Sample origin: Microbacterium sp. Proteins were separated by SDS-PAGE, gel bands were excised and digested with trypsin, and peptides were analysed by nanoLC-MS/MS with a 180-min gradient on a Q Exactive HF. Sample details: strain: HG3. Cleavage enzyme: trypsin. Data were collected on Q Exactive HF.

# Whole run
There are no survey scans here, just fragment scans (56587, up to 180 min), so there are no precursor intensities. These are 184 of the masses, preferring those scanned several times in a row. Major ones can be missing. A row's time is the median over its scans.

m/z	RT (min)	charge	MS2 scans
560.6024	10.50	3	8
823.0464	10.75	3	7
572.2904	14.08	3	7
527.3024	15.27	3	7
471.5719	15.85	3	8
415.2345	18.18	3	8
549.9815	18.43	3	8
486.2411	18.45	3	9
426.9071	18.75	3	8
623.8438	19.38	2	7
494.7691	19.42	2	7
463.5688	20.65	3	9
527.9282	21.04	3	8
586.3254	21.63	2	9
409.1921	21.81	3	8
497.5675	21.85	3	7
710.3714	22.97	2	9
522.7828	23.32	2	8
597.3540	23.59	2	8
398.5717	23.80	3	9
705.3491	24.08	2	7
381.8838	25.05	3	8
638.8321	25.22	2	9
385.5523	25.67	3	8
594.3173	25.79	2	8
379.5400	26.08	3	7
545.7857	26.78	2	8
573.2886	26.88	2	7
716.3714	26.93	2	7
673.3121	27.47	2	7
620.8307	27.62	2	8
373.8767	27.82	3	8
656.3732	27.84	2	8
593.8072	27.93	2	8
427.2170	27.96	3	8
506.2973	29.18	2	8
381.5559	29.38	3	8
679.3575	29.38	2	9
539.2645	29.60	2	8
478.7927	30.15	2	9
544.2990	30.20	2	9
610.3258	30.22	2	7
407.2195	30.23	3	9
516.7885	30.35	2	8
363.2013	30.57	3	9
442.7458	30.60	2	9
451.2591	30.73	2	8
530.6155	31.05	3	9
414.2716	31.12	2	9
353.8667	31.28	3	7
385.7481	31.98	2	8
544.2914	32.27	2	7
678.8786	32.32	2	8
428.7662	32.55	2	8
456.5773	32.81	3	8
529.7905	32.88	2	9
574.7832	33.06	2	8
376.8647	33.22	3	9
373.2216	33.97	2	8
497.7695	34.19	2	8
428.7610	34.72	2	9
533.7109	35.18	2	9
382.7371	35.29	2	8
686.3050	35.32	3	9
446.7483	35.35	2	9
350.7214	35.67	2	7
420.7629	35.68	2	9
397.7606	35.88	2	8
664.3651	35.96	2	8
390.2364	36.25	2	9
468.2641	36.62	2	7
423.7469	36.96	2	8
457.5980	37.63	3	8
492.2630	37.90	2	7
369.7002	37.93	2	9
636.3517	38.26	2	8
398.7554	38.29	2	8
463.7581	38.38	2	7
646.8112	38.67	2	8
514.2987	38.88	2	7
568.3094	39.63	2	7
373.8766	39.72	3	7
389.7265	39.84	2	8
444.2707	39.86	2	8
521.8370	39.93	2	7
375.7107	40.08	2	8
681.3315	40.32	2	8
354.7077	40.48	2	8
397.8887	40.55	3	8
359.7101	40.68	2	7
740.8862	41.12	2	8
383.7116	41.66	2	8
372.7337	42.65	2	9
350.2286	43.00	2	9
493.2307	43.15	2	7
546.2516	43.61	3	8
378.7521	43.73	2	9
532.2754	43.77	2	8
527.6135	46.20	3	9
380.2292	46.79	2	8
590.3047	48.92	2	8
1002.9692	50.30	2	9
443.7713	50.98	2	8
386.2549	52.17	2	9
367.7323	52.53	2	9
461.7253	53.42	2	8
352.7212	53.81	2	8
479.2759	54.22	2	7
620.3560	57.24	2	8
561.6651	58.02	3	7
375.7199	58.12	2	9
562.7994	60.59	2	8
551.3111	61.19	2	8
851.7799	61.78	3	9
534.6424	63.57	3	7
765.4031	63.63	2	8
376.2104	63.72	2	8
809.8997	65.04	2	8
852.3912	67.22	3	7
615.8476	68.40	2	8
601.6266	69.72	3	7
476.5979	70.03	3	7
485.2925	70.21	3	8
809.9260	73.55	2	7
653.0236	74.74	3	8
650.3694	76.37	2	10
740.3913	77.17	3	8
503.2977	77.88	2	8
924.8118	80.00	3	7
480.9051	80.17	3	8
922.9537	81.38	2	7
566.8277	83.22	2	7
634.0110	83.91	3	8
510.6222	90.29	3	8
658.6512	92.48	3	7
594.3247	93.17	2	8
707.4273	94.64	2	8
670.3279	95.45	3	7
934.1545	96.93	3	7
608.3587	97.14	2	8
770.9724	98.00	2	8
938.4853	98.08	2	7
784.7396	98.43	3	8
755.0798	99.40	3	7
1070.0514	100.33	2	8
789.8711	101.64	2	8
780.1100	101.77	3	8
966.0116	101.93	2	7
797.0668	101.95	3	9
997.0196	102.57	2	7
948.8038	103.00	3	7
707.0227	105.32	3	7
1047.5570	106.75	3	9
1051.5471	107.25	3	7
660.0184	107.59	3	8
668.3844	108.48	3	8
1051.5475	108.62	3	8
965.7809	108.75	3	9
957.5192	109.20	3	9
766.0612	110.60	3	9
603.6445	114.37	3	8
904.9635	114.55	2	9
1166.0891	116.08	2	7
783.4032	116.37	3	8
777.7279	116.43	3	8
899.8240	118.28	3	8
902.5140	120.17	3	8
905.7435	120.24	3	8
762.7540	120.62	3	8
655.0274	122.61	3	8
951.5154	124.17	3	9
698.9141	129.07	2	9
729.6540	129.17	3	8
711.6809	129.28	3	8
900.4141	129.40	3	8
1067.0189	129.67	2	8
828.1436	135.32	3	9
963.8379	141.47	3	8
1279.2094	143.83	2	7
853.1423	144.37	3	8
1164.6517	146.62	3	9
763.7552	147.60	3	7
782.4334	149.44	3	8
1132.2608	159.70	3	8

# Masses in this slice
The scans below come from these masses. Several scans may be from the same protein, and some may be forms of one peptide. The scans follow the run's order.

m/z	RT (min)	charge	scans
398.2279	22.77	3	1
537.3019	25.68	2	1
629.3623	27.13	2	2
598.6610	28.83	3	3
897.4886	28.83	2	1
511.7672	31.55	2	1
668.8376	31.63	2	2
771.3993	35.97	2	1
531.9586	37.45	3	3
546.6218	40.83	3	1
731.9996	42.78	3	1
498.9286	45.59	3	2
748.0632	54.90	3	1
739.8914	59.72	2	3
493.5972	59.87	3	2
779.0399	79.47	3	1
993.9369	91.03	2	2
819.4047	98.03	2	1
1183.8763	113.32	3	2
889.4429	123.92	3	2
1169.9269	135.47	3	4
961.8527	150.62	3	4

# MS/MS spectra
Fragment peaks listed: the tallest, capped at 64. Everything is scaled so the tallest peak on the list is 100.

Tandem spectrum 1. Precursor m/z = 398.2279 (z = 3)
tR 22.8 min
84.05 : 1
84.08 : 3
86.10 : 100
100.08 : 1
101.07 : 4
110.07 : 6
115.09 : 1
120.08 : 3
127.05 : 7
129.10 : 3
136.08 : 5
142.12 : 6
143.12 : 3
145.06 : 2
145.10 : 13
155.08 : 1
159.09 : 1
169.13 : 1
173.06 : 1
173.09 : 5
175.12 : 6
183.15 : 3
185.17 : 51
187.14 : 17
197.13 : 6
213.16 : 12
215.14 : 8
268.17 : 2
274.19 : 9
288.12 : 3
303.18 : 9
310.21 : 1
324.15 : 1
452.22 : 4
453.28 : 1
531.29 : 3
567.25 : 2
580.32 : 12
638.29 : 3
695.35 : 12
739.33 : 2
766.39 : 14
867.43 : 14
Peak assignments:
  580.32 y5
  695.35 y6
  766.39 y7
  867.43 y8
  213.16 b2
  129.10 y1-H2O
  531.29 y10-H2O^2
  185.17 a2
  145.06 int. DG-CO
  145.10 int. TA-CO
  155.08 int. TA-H2O
  173.06 int. DG
  173.09 int. TA
  187.14 int. IT-CO
  197.13 int. IT-H2O
  215.14 int. IT
  288.12 int. TAD
  84.08 immonium K-NH3
  86.10 immonium L/I
  136.08 immonium Y
Suggested sequence: LVITADGGYRK, very high
Protein: Acetyl-coenzyme A synthetase (acs, A0AAJ5V8X6, Microbacterium maritypicum)

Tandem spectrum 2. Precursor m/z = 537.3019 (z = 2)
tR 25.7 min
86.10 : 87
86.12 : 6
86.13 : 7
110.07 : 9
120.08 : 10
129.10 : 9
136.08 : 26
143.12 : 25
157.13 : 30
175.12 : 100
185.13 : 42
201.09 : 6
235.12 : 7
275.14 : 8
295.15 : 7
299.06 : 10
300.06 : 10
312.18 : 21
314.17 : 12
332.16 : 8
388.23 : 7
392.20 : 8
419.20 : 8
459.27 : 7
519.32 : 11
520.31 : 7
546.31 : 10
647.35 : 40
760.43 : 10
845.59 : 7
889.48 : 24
Peak assignments:
  175.12 y1
  388.23 y4
  459.27 y5
  546.31 y6
  647.35 y7
  760.43 y8
  889.48 y9
  185.13 b2
  314.17 b3
  157.13 a2
  201.09 int. AE
  86.10 immonium L/I
Suggested sequence: IAELTSAAAAR, very high

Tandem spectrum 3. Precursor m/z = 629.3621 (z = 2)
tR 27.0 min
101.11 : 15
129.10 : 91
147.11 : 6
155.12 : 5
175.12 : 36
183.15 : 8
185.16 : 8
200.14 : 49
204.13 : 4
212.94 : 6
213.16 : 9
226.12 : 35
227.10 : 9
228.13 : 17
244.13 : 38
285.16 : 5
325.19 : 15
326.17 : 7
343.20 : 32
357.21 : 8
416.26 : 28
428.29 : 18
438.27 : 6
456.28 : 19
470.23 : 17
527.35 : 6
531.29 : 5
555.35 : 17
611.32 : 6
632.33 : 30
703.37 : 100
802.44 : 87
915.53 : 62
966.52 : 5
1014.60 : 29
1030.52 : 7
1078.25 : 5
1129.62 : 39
Peak assignments:
  175.12 y1
  416.26 y4
  531.29 y5
  632.33 y6
  703.37 y7
  802.44 y8
  915.53 y9
  1014.60 y10
  1129.62 y11
  244.13 b2
  343.20 b3
  456.28 b4
  555.35 b5
  226.12 b2-H2O
  227.10 b2-NH3
  325.19 b3-H2O
  326.17 b3-NH3
  438.27 b4-H2O
  101.11 a1
  428.29 a4
  527.35 a5
  185.16 int. VL-CO
  213.16 int. VL
Suggested sequence: KDVLVATDVAAR, very high

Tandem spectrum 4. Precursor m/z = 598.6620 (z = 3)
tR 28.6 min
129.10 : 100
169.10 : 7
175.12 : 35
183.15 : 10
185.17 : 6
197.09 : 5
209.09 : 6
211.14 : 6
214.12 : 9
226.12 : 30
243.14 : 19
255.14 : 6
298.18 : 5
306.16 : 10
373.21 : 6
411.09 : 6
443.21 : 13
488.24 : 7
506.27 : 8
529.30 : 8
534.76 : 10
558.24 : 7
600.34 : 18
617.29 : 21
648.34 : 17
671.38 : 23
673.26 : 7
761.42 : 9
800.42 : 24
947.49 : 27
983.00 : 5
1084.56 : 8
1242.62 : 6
Peak assignments:
  175.12 y1
  373.21 y3
  529.30 y5
  600.34 y6
  671.38 y7
  800.42 y8
  947.49 y9
  1084.56 y10
  1242.62 y12
  214.12 b2
  255.14 y2-NH3
  197.09 b2-NH3
  298.18 int. PLS
  506.27 int. PLSAH
Suggested sequence: VNKPLSAHFEAAGVTPR, very high

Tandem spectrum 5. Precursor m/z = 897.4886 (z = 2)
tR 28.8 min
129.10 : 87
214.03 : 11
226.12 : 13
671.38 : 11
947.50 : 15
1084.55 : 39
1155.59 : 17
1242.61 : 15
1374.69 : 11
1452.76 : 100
Same neutral mass as scan 4, in a different charge state and at about the same time. Recurring here: scan 4's y7, y9, y10 and y12.
Peak assignments:
  671.38 y7
  947.50 y9
  1084.55 y10
  1155.59 y11
  1242.61 y12
  1452.76 y14
Suggested sequence: VNKPLSAHFEAAGVTPR, high

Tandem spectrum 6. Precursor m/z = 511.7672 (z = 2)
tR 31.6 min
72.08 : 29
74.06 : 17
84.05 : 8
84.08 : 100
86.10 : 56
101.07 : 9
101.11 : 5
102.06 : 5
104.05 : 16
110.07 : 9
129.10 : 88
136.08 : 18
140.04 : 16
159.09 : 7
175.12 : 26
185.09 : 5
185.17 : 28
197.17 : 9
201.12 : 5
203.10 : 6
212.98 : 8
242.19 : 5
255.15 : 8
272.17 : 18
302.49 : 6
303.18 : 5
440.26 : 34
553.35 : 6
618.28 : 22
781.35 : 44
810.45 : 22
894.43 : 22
Peak assignments:
  175.12 y1
  272.17 y2
  618.28 y4
  781.35 y5
  894.43 y6
  242.19 b2
  255.15 y2-NH3
  101.11 a1
  84.08 immonium K-NH3
  86.10 immonium L/I
  136.08 immonium Y
  159.09 immonium W
Suggested sequence: KLYWC(+57.02)PR, very high
Protein: DNA-(apurinic or apyrimidinic site) lyase (MLI01_08400, A0A4Y4B2F1, Microbacterium maritypicum)

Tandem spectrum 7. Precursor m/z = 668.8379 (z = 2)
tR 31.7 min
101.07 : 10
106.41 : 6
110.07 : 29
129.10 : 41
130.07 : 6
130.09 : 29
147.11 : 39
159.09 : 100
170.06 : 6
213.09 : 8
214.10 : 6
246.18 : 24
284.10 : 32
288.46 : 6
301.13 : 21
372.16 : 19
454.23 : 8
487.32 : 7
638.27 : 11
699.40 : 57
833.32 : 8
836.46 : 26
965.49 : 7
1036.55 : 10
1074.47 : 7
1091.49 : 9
Peak assignments:
  147.11 y1
  246.18 y2
  487.32 y4
  699.40 y6
  836.46 y7
  1036.55 y9
  301.13 b2
  372.16 b3
  638.27 b5
  1091.49 b9
  129.10 y1-H2O
  130.09 y1-NH3
  284.10 b2-NH3
  833.32 b7-NH3
  1074.47 b9-NH3
  213.09 int. PD
  454.23 int. PDIQ
  101.07 immonium Q
  110.07 immonium H
  159.09 immonium W
Suggested sequence: WNAEHPDIQVK, very high
Protein: Extracellular solute-binding protein (PWF71_02390, A0AAJ5VC53, Microbacterium maritypicum)

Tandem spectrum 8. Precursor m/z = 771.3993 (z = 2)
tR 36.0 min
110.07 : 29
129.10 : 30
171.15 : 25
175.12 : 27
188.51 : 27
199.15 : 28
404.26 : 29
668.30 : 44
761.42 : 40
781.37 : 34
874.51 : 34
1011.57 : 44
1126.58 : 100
Peak assignments:
  404.26 y3
  761.42 y6
  874.51 y7
  1011.57 y8
  1126.58 y9
  668.30 b6
  129.10 y1-H2O
  110.07 immonium H
Suggested sequence: SSQIDHLLDETRK, high
Protein: Acetyl-coenzyme A synthetase (acs, A0AAJ5V8X6, Microbacterium maritypicum)

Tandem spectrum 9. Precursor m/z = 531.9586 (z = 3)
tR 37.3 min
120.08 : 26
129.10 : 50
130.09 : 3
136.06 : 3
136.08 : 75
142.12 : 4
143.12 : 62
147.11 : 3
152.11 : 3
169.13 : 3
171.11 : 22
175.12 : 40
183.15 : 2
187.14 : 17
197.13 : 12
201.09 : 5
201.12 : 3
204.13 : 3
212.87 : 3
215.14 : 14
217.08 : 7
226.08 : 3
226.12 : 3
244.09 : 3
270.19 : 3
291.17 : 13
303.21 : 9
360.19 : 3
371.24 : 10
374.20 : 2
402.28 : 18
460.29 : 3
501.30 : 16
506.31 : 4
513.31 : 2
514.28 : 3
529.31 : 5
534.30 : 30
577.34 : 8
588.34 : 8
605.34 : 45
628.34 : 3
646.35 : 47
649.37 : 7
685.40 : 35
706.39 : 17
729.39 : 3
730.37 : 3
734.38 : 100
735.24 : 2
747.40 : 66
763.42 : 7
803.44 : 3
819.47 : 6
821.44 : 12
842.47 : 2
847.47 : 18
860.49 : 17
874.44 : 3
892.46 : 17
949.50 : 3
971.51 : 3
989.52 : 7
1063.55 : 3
Peak assignments:
  175.12 y1
  303.21 y2
  402.28 y3
  646.35 y5
  747.40 y6
  374.20 y6^2
  860.49 y7
  989.52 y8
  270.19 b2
  371.24 b3
  534.30 b4
  605.34 b5
  734.38 b6
  847.47 b7
  1063.55 b9
  513.31 y4-H2O
  628.34 y5-H2O
  729.39 y6-H2O
  730.37 y6-NH3
  842.47 y7-H2O
  506.31 a4
  577.34 a5
  706.39 a6
  819.47 a7
  187.14 int. IT-CO
  197.13 int. IT-H2O
  201.09 int. AE
  215.14 int. IT
  217.08 int. TD
  136.08 immonium Y
Suggested sequence: RITYAELTDEVKR, very high
Protein: Acetyl-coenzyme A synthetase (acs, A0AAJ5V8X6, Microbacterium maritypicum)

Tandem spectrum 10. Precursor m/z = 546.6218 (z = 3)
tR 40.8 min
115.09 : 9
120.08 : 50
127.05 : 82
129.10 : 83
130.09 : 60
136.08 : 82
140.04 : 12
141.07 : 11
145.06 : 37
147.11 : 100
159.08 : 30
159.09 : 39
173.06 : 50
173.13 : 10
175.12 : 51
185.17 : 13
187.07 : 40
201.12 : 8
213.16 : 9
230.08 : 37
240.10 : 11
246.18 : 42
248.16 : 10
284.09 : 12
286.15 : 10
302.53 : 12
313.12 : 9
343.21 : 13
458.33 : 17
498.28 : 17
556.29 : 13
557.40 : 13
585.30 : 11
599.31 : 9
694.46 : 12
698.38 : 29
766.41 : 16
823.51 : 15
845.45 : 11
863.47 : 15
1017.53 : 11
Peak assignments:
  147.11 y1
  246.18 y2
  173.13 y3^2
  458.33 y4
  557.40 y5
  694.46 y6
  823.51 y7
  173.06 b2
  230.08 b3
  129.10 y1-H2O
  130.09 y1-NH3
  145.06 a2
Suggested sequence: GDGEQQTVEHVLVVK, very high
Protein: Acetyl-coenzyme A synthetase (acs, A0AAJ5V8X6, Microbacterium maritypicum)

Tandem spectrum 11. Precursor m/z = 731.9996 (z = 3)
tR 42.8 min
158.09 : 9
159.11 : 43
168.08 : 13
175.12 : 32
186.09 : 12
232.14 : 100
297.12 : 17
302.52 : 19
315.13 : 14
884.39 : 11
Peak assignments:
  175.12 y1
  232.14 y2
  186.09 b2
  315.13 b3
  168.08 b2-H2O
  297.12 b3-H2O
  158.09 a2
Suggested sequence: QGELPSEYREASEEELDGR, low

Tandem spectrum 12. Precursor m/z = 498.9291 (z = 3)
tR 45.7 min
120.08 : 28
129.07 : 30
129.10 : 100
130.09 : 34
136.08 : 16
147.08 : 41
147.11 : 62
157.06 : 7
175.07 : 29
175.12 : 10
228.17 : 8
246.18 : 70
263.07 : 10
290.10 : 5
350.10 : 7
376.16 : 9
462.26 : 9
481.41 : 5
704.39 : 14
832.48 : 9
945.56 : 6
Peak assignments:
  147.11 y1
  246.18 y2
  462.26 y4
  704.39 y6
  832.48 y7
  945.56 y8
  175.07 b2
  290.10 b3
  129.10 y1-H2O
  130.09 y1-NH3
  228.17 y2-H2O
  157.06 b2-H2O
  147.08 a2
  263.07 int. DM(+15.99)
  350.10 int. SDM(+15.99)
  376.16 int. DM(+15.99)I
Suggested sequence: SSDM(+15.99)ILKLETDVK, very high
Protein: Extracellular solute-binding protein (PWF71_02390, A0AAJ5VC53, Microbacterium maritypicum)

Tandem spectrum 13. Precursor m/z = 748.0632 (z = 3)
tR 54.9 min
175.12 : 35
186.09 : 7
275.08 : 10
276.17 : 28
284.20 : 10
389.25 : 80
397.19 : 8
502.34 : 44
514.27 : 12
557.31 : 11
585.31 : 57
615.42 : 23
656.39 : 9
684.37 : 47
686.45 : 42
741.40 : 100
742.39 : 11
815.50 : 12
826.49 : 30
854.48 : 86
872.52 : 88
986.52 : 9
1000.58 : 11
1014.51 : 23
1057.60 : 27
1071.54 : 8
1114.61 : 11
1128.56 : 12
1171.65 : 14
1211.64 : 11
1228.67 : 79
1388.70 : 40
Peak assignments:
  175.12 y1
  276.17 y2
  389.25 y3
  502.34 y4
  615.42 y5
  686.45 y6
  815.50 y7
  872.52 y8
  1000.58 y9
  1057.60 y10
  1114.61 y11
  1171.65 y12
  1228.67 y13
  1388.70 y14
  514.27 b6
  585.31 b7
  684.37 b8
  741.40 b9
  854.48 b10
  1014.51 b11
  1071.54 b12
  1128.56 b13
  1211.64 y13-NH3
  557.31 a7
  826.49 a10
  986.52 a11
  742.39 p-NH3^3
  186.09 int. GQ
  275.08 int. C(+57.02)GG
Suggested sequence: RGAGTAAVGLC(+57.02)GGGGQGEALILTR, very high
Protein: Probable acetyl-CoA acetyltransferase (MLI01_30240, A0A4Y4BBD5, Microbacterium maritypicum)

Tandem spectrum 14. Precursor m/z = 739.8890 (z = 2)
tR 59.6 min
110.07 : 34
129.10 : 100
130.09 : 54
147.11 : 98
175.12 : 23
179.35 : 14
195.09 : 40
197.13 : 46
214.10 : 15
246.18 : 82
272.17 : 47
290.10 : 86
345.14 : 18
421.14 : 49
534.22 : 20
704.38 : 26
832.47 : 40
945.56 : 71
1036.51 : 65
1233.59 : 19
Relative to scan 12, the neutral mass is about 16.00 Da lighter. Shared peaks include scan 12's b3, y1, y2, y6, y7 and y8.
Peak assignments:
  147.11 y1
  246.18 y2
  704.38 y6
  832.47 y7
  945.56 y8
  290.10 b3
  421.14 b4
  534.22 b5
  129.10 y1-H2O
  130.09 y1-NH3
Suggested sequence: SSDMILKLETDVK, high
Protein: Extracellular solute-binding protein (PWF71_02390, A0AAJ5VC53, Microbacterium maritypicum)

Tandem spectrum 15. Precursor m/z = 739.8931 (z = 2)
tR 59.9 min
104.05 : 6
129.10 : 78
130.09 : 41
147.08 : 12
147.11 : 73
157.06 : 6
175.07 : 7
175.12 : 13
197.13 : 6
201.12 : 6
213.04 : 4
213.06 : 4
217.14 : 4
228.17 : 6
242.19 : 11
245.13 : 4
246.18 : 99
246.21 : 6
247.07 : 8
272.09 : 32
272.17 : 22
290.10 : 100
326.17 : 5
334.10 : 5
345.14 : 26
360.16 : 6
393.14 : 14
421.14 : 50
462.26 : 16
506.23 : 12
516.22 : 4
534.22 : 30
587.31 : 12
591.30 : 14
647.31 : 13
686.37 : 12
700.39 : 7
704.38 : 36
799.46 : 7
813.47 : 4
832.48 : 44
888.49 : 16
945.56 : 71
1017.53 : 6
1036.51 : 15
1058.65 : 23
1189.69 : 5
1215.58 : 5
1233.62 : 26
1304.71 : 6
The same precursor as scan 14 and at about the same time. The peaks in common include scan 14's b3, b4, b5, y1, y2, y6, y7 and y8.
Peak assignments:
  147.11 y1
  246.18 y2
  462.26 y4
  591.30 y5
  704.38 y6
  832.48 y7
  945.56 y8
  1058.65 y9
  1189.69 y10
  1304.71 y11
  175.07 b2
  290.10 b3
  421.14 b4
  534.22 b5
  647.31 b6
  888.49 b8
  1017.53 b9
  1233.62 b11
  129.10 y1-H2O
  130.09 y1-NH3
  228.17 y2-H2O
  686.37 y6-H2O
  157.06 b2-H2O
  272.09 b3-H2O
  516.22 b5-H2O
  1215.58 b11-H2O
  147.08 a2
  393.14 a4
  217.14 int. MI-CO
  242.19 int. LK
  245.13 int. MI
  247.07 int. DM
  334.10 int. SDM
  360.16 int. DMI
  104.05 immonium M
Suggested sequence: SSDMILKLETDVK, very high
Protein: Extracellular solute-binding protein (PWF71_02390, A0AAJ5VC53, Microbacterium maritypicum)

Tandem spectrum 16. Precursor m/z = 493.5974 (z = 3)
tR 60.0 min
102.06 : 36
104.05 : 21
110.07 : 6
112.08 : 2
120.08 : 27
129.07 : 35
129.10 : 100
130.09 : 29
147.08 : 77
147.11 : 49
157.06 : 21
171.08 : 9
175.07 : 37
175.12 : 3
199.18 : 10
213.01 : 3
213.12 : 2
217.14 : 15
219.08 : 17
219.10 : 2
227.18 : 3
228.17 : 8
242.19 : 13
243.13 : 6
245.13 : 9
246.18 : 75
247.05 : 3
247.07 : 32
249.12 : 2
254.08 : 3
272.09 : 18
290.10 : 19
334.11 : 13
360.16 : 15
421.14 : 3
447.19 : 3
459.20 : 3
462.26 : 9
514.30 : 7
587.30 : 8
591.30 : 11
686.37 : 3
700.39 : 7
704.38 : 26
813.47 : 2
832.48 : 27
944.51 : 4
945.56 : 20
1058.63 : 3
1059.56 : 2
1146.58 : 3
Same neutral mass as scan 15, at another charge and at about the same time. Recurring here: scan 15's b4, y1, y2, y4, y5, y6, y7 and y8.
Peak assignments:
  147.11 y1
  246.18 y2
  462.26 y4
  591.30 y5
  704.38 y6
  832.48 y7
  945.56 y8
  175.07 b2
  290.10 b3
  421.14 b4
  129.10 y1-H2O
  130.09 y1-NH3
  228.17 y2-H2O
  686.37 y6-H2O
  157.06 b2-H2O
  272.09 b3-H2O
  147.08 a2
  199.18 int. IL-CO
  217.14 int. MI-CO
  219.08 int. DM-CO
  227.18 int. IL
  242.19 int. LK
  243.13 int. LE
  245.13 int. MI
  247.07 int. DM
  334.11 int. SDM
  360.16 int. DMI
  447.19 int. SDMI
  102.06 immonium E
  104.05 immonium M
Suggested sequence: SSDMILKLETDVK, very high
Protein: Extracellular solute-binding protein (PWF71_02390, A0AAJ5VC53, Microbacterium maritypicum)

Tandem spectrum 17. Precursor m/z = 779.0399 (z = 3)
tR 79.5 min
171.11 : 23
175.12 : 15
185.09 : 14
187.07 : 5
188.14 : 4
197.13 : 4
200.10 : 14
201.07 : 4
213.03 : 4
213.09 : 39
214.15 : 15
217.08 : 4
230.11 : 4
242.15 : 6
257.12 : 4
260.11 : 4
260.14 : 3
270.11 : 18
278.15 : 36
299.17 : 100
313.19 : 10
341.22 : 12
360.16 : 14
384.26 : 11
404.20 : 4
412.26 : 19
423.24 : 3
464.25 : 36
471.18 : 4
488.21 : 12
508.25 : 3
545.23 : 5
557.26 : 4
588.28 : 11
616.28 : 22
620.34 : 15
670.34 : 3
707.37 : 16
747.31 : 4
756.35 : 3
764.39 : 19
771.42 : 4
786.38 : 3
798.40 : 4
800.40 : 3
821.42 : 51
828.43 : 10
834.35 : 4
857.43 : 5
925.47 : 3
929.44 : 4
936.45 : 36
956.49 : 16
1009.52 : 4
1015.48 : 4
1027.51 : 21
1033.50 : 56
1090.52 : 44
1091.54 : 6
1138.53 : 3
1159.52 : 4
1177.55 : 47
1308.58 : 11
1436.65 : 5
Peak assignments:
  278.15 y2
  464.25 y4
  620.34 y6
  707.37 y7
  764.39 y8
  821.42 y9
  936.45 y10
  1033.50 y11
  1090.52 y12
  1177.55 y13
  1308.58 y14
  1436.65 y16
  171.11 b2
  299.17 b3
  412.26 b4
  828.43 b8
  956.49 b10
  1027.51 b11
  260.14 y2-H2O
  1015.48 y11-H2O
  508.25 y11-H2O^2
  1009.52 b11-H2O
  384.26 a4
  185.09 int. PD-CO
  200.10 int. AQ
  213.09 int. PD
  214.15 int. QL-CO
  242.15 int. QL
  257.12 int. GAGA
  260.11 int. GAM
  270.11 int. GPD
  313.19 int. AQL
  360.16 int. PDF
  471.18 int. PDGGSG
  488.21 int. PDFGA
  545.23 int. PDFGAG
Suggested sequence: VAQLPDFGAGAMSGPDGGSGVSVMK, very high
Protein: Extracellular solute-binding protein (PWF71_02390, A0AAJ5VC53, Microbacterium maritypicum)

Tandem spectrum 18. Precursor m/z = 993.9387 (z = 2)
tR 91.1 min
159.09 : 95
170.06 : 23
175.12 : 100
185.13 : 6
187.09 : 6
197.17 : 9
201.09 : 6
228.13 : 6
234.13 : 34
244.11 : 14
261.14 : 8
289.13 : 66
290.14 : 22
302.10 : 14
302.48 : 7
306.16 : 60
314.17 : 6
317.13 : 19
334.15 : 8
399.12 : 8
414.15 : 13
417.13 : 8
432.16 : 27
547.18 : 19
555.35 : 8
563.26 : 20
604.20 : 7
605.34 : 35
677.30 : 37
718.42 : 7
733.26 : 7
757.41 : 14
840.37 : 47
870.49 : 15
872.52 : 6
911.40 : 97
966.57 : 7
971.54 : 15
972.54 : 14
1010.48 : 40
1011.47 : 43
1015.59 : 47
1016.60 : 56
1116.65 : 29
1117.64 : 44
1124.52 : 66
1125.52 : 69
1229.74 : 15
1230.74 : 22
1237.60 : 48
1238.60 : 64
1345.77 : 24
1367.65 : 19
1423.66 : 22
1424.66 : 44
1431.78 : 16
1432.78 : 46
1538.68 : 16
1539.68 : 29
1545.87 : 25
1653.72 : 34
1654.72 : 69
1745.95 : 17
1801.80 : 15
Peak assignments:
  175.12 y1
  290.14 y2
  563.26 y4
  677.30 y5
  840.37 y6
  911.40 y7
  1010.48 y8
  1124.52 y9
  1237.60 y10
  1423.66 y12
  1538.68 y13
  1653.72 y14
  334.15 b2
  306.16 a2
  302.10 int. DGE
  417.13 int. DDGE
  159.09 immonium W
  1011.47 y8 13C
  1125.52 y9 13C
  1238.60 y10 13C
Suggested sequence: WFDDGELNVAYNC(+57.02)LDR, very high
Protein: Acetyl-coenzyme A synthetase (acs, A0AAJ5V8X6, Microbacterium maritypicum)
Probably co-isolated: KLAELSDITPSLLPGYLR/2 at m/z 993.57, with b5 555.35, y5 605.34, y6 718.42, b7 757.41, b8 870.49, b9 971.54, y9 1015.59, y10 1116.65, y13 1431.78

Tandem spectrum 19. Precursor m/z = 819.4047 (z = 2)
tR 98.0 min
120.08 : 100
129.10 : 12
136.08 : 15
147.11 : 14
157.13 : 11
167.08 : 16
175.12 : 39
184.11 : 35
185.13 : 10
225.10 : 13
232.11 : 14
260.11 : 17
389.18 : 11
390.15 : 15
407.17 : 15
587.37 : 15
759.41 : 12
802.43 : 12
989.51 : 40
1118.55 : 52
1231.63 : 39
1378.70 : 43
Peak assignments:
  175.12 y1
  587.37 y4
  759.41 y6
  989.51 y8
  1118.55 y9
  1231.63 y10
  1378.70 y11
  260.11 b2
  407.17 b3
  390.15 b3-NH3
  232.11 a2
  120.08 immonium F
Suggested sequence: QMFLETEGDLWLR, very high
Protein: DNA-(apurinic or apyrimidinic site) lyase (MLI01_08400, A0A4Y4B2F1, Microbacterium maritypicum)

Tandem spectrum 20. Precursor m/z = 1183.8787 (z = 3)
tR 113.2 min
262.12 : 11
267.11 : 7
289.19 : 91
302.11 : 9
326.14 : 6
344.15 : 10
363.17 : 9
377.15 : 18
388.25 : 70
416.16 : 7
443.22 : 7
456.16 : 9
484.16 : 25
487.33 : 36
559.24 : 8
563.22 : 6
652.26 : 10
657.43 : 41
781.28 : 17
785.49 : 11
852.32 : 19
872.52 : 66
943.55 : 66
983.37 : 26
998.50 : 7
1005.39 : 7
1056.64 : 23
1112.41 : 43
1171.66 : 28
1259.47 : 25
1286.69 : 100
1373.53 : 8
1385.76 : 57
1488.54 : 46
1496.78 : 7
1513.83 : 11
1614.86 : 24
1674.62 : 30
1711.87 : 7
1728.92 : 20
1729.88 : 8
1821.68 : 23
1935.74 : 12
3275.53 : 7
Peak assignments:
  289.19 y3
  388.25 y4
  487.33 y5
  657.43 y7
  785.49 y8
  872.52 y9
  943.55 y10
  1056.64 y11
  1171.66 y12
  1286.69 y13
  1385.76 y14
  1513.83 y15
  1614.86 y16
  1728.92 y17
  484.16 b4
  652.26 b6
  781.28 b7
  852.32 b8
  983.37 b9
  1112.41 b10
  1259.47 b11
  1373.53 b12
  1488.54 b13
  1674.62 b14
  1821.68 b15
  1935.74 b16
  1496.78 y15-NH3
  1711.87 y17-NH3
  456.16 a4
  262.12 int. FN
  267.11 int. EH
  302.11 int. DW
  326.14 int. NTQ-H2O
  344.15 int. NTQ
  363.17 int. FNT
  377.15 int. FND
  416.16 int. NDW
  443.22 int. NTQV
  563.22 int. FNDW
Suggested sequence: GC(+57.02)EHPAEAMEFNDWFNTQVDDLASQGLVVAAK, very high
Protein: Extracellular solute-binding protein (PWF71_02390, A0AAJ5VC53, Microbacterium maritypicum)

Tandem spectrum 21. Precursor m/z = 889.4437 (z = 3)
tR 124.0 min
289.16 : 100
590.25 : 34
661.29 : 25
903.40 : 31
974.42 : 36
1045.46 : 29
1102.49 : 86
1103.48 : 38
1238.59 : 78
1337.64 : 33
Peak assignments:
  289.16 y2
  590.25 y5
  661.29 y6
  903.40 y8
  974.42 y9
  1045.46 y10
  1102.49 y11
  1238.59 b12
  1337.64 b13
Suggested sequence: AGVDPLQAEIDEVILGAANQAGEDNR selected as M+1, high

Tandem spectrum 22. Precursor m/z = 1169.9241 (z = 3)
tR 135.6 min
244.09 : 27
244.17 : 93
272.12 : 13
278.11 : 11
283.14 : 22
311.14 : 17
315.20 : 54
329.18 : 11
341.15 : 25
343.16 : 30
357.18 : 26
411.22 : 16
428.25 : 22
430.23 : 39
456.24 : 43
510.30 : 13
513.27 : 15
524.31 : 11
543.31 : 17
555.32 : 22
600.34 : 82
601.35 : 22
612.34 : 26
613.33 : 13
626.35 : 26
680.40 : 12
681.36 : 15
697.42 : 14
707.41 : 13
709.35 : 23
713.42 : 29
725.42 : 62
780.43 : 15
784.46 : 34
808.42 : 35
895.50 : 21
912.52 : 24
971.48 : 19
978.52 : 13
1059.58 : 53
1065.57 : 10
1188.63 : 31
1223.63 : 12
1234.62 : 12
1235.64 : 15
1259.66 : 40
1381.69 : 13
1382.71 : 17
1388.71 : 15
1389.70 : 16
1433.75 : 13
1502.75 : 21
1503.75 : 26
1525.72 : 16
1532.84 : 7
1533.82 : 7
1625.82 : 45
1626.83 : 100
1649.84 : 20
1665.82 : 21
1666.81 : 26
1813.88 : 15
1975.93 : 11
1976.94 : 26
Peak assignments:
  244.17 y2
  315.20 y3
  430.23 y4
  543.31 y5
  600.34 y6
  713.42 y7
  784.46 y8
  912.52 y9
  1059.58 y10
  1188.63 y11
  1259.66 y12
  1388.71 y13
  1502.75 y14
  1665.82 y15
  1975.93 y17
  272.12 b3
  343.16 b4
  456.24 b5
  555.32 b6
  612.34 b7
  725.42 b8
  1065.57 b11
  1223.63 b13
  1433.75 b15
  1532.84 b16
  707.41 b8-H2O
  428.25 a5
  697.42 a8
  244.09 int. QD
  278.11 int. YN
  283.14 int. YF-CO
  311.14 int. YF
  341.15 int. PQD
  357.18 int. GDAI
  1389.70 y13 13C
  1503.75 y14 13C
  1666.81 y15 13C
  1976.94 y17 13C
Suggested sequence: VGDAIVGLPQDTGPLVYFYNEAEFQALGLDAPK, very high
Protein: Extracellular solute-binding protein (PWF71_02390, A0AAJ5VC53, Microbacterium maritypicum)

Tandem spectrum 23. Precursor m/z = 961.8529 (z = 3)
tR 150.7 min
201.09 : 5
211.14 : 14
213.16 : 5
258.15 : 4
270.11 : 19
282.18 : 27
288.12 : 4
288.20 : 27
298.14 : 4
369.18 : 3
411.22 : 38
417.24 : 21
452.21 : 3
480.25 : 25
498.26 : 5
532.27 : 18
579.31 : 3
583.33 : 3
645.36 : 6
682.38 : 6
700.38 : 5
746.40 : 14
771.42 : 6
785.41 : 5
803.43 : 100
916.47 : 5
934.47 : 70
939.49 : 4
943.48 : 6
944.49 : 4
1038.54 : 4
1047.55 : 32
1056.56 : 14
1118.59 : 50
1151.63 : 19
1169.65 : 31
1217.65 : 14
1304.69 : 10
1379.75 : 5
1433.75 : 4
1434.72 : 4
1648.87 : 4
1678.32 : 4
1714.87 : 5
Peak assignments:
  288.20 y2
  417.24 y3
  532.27 y4
  645.36 y5
  746.40 y6
  803.43 y7
  934.47 y8
  1047.55 y9
  1118.59 y10
  1217.65 y11
  1304.69 y12
  213.16 b2
  700.38 b7
  771.42 b8
  943.48 b10
  1056.56 b11
  1169.65 b12
  785.41 y7-H2O
  916.47 y8-H2O
  282.18 b3-H2O
  411.22 b4-H2O
  682.38 b7-H2O
  1038.54 b11-H2O
  1151.63 b12-H2O
  1648.87 b17-H2O
  201.09 int. AE
  211.14 int. LP
  258.15 int. SVA
  270.11 int. EGT-H2O
  288.12 int. EGT
  498.26 int. PIAES
Suggested sequence: LVSEGTLAGDILPIAESVAIMGTLDEIR, very high

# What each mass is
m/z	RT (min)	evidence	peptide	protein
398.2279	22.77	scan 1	LVITADGGYRK	acs
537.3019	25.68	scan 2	IAELTSAAAAR	-
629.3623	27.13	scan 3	KDVLVATDVAAR	-
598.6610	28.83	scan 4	VNKPLSAHFEAAGVTPR	-
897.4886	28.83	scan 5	VNKPLSAHFEAAGVTPR	-
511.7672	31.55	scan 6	KLYWC(+57.02)PR	DNA-(apurinic or apyrimidinic site) lyase (A0A4Y4B2F1)
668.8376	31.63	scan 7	WNAEHPDIQVK	Extracellular solute-binding protein (A0AAJ5VC53)
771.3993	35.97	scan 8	SSQIDHLLDETRK	acs
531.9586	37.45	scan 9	RITYAELTDEVKR	acs
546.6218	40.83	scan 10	GDGEQQTVEHVLVVK	acs
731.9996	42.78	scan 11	QGELPSEYREASEEELDGR (uncertain)	-
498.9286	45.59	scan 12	SSDM(+15.99)ILKLETDVK	Extracellular solute-binding protein (A0AAJ5VC53)
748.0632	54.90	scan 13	RGAGTAAVGLC(+57.02)GGGGQGEALILTR	Probable acetyl-CoA acetyltransferase (A0A4Y4BBD5)
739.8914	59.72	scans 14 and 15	SSDMILKLETDVK	Extracellular solute-binding protein (A0AAJ5VC53)
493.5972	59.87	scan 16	SSDMILKLETDVK	Extracellular solute-binding protein (A0AAJ5VC53)
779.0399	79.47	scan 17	VAQLPDFGAGAMSGPDGGSGVSVMK	Extracellular solute-binding protein (A0AAJ5VC53)
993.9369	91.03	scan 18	WFDDGELNVAYNC(+57.02)LDR	acs
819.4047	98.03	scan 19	QMFLETEGDLWLR	DNA-(apurinic or apyrimidinic site) lyase (A0A4Y4B2F1)
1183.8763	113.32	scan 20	GC(+57.02)EHPAEAMEFNDWFNTQVDDLASQGLVVAAK	Extracellular solute-binding protein (A0AAJ5VC53)
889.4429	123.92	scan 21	AGVDPLQAEIDEVILGAANQAGEDNR selected as M+1	-
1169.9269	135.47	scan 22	VGDAIVGLPQDTGPLVYFYNEAEFQALGLDAPK	Extracellular solute-binding protein (A0AAJ5VC53)
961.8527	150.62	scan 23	LVSEGTLAGDILPIAESVAIMGTLDEIR	-

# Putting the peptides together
- Scans 1, 8, 9, 10 and 18: 5 peptides of Acetyl-coenzyme A synthetase (acs, A0AAJ5V8X6, Microbacterium maritypicum). These scans cover residues 2-14, 71-86, 109-121, 184-194 and 212-226 of its 655 residues.
- Scans 6 and 19: 2 peptides of DNA-(apurinic or apyrimidinic site) lyase (MLI01_08400, A0A4Y4B2F1, Microbacterium maritypicum). These scans cover residues 53-65 and 323-329 of its 332 residues.
- Scans 7, 12, 14, 15, 16, 17, 20 and 22: 5 peptides of Extracellular solute-binding protein (PWF71_02390, A0AAJ5VC53, Microbacterium maritypicum). These scans cover residues 66-76, 84-96, 144-176 and 298-354 of its 437 residues.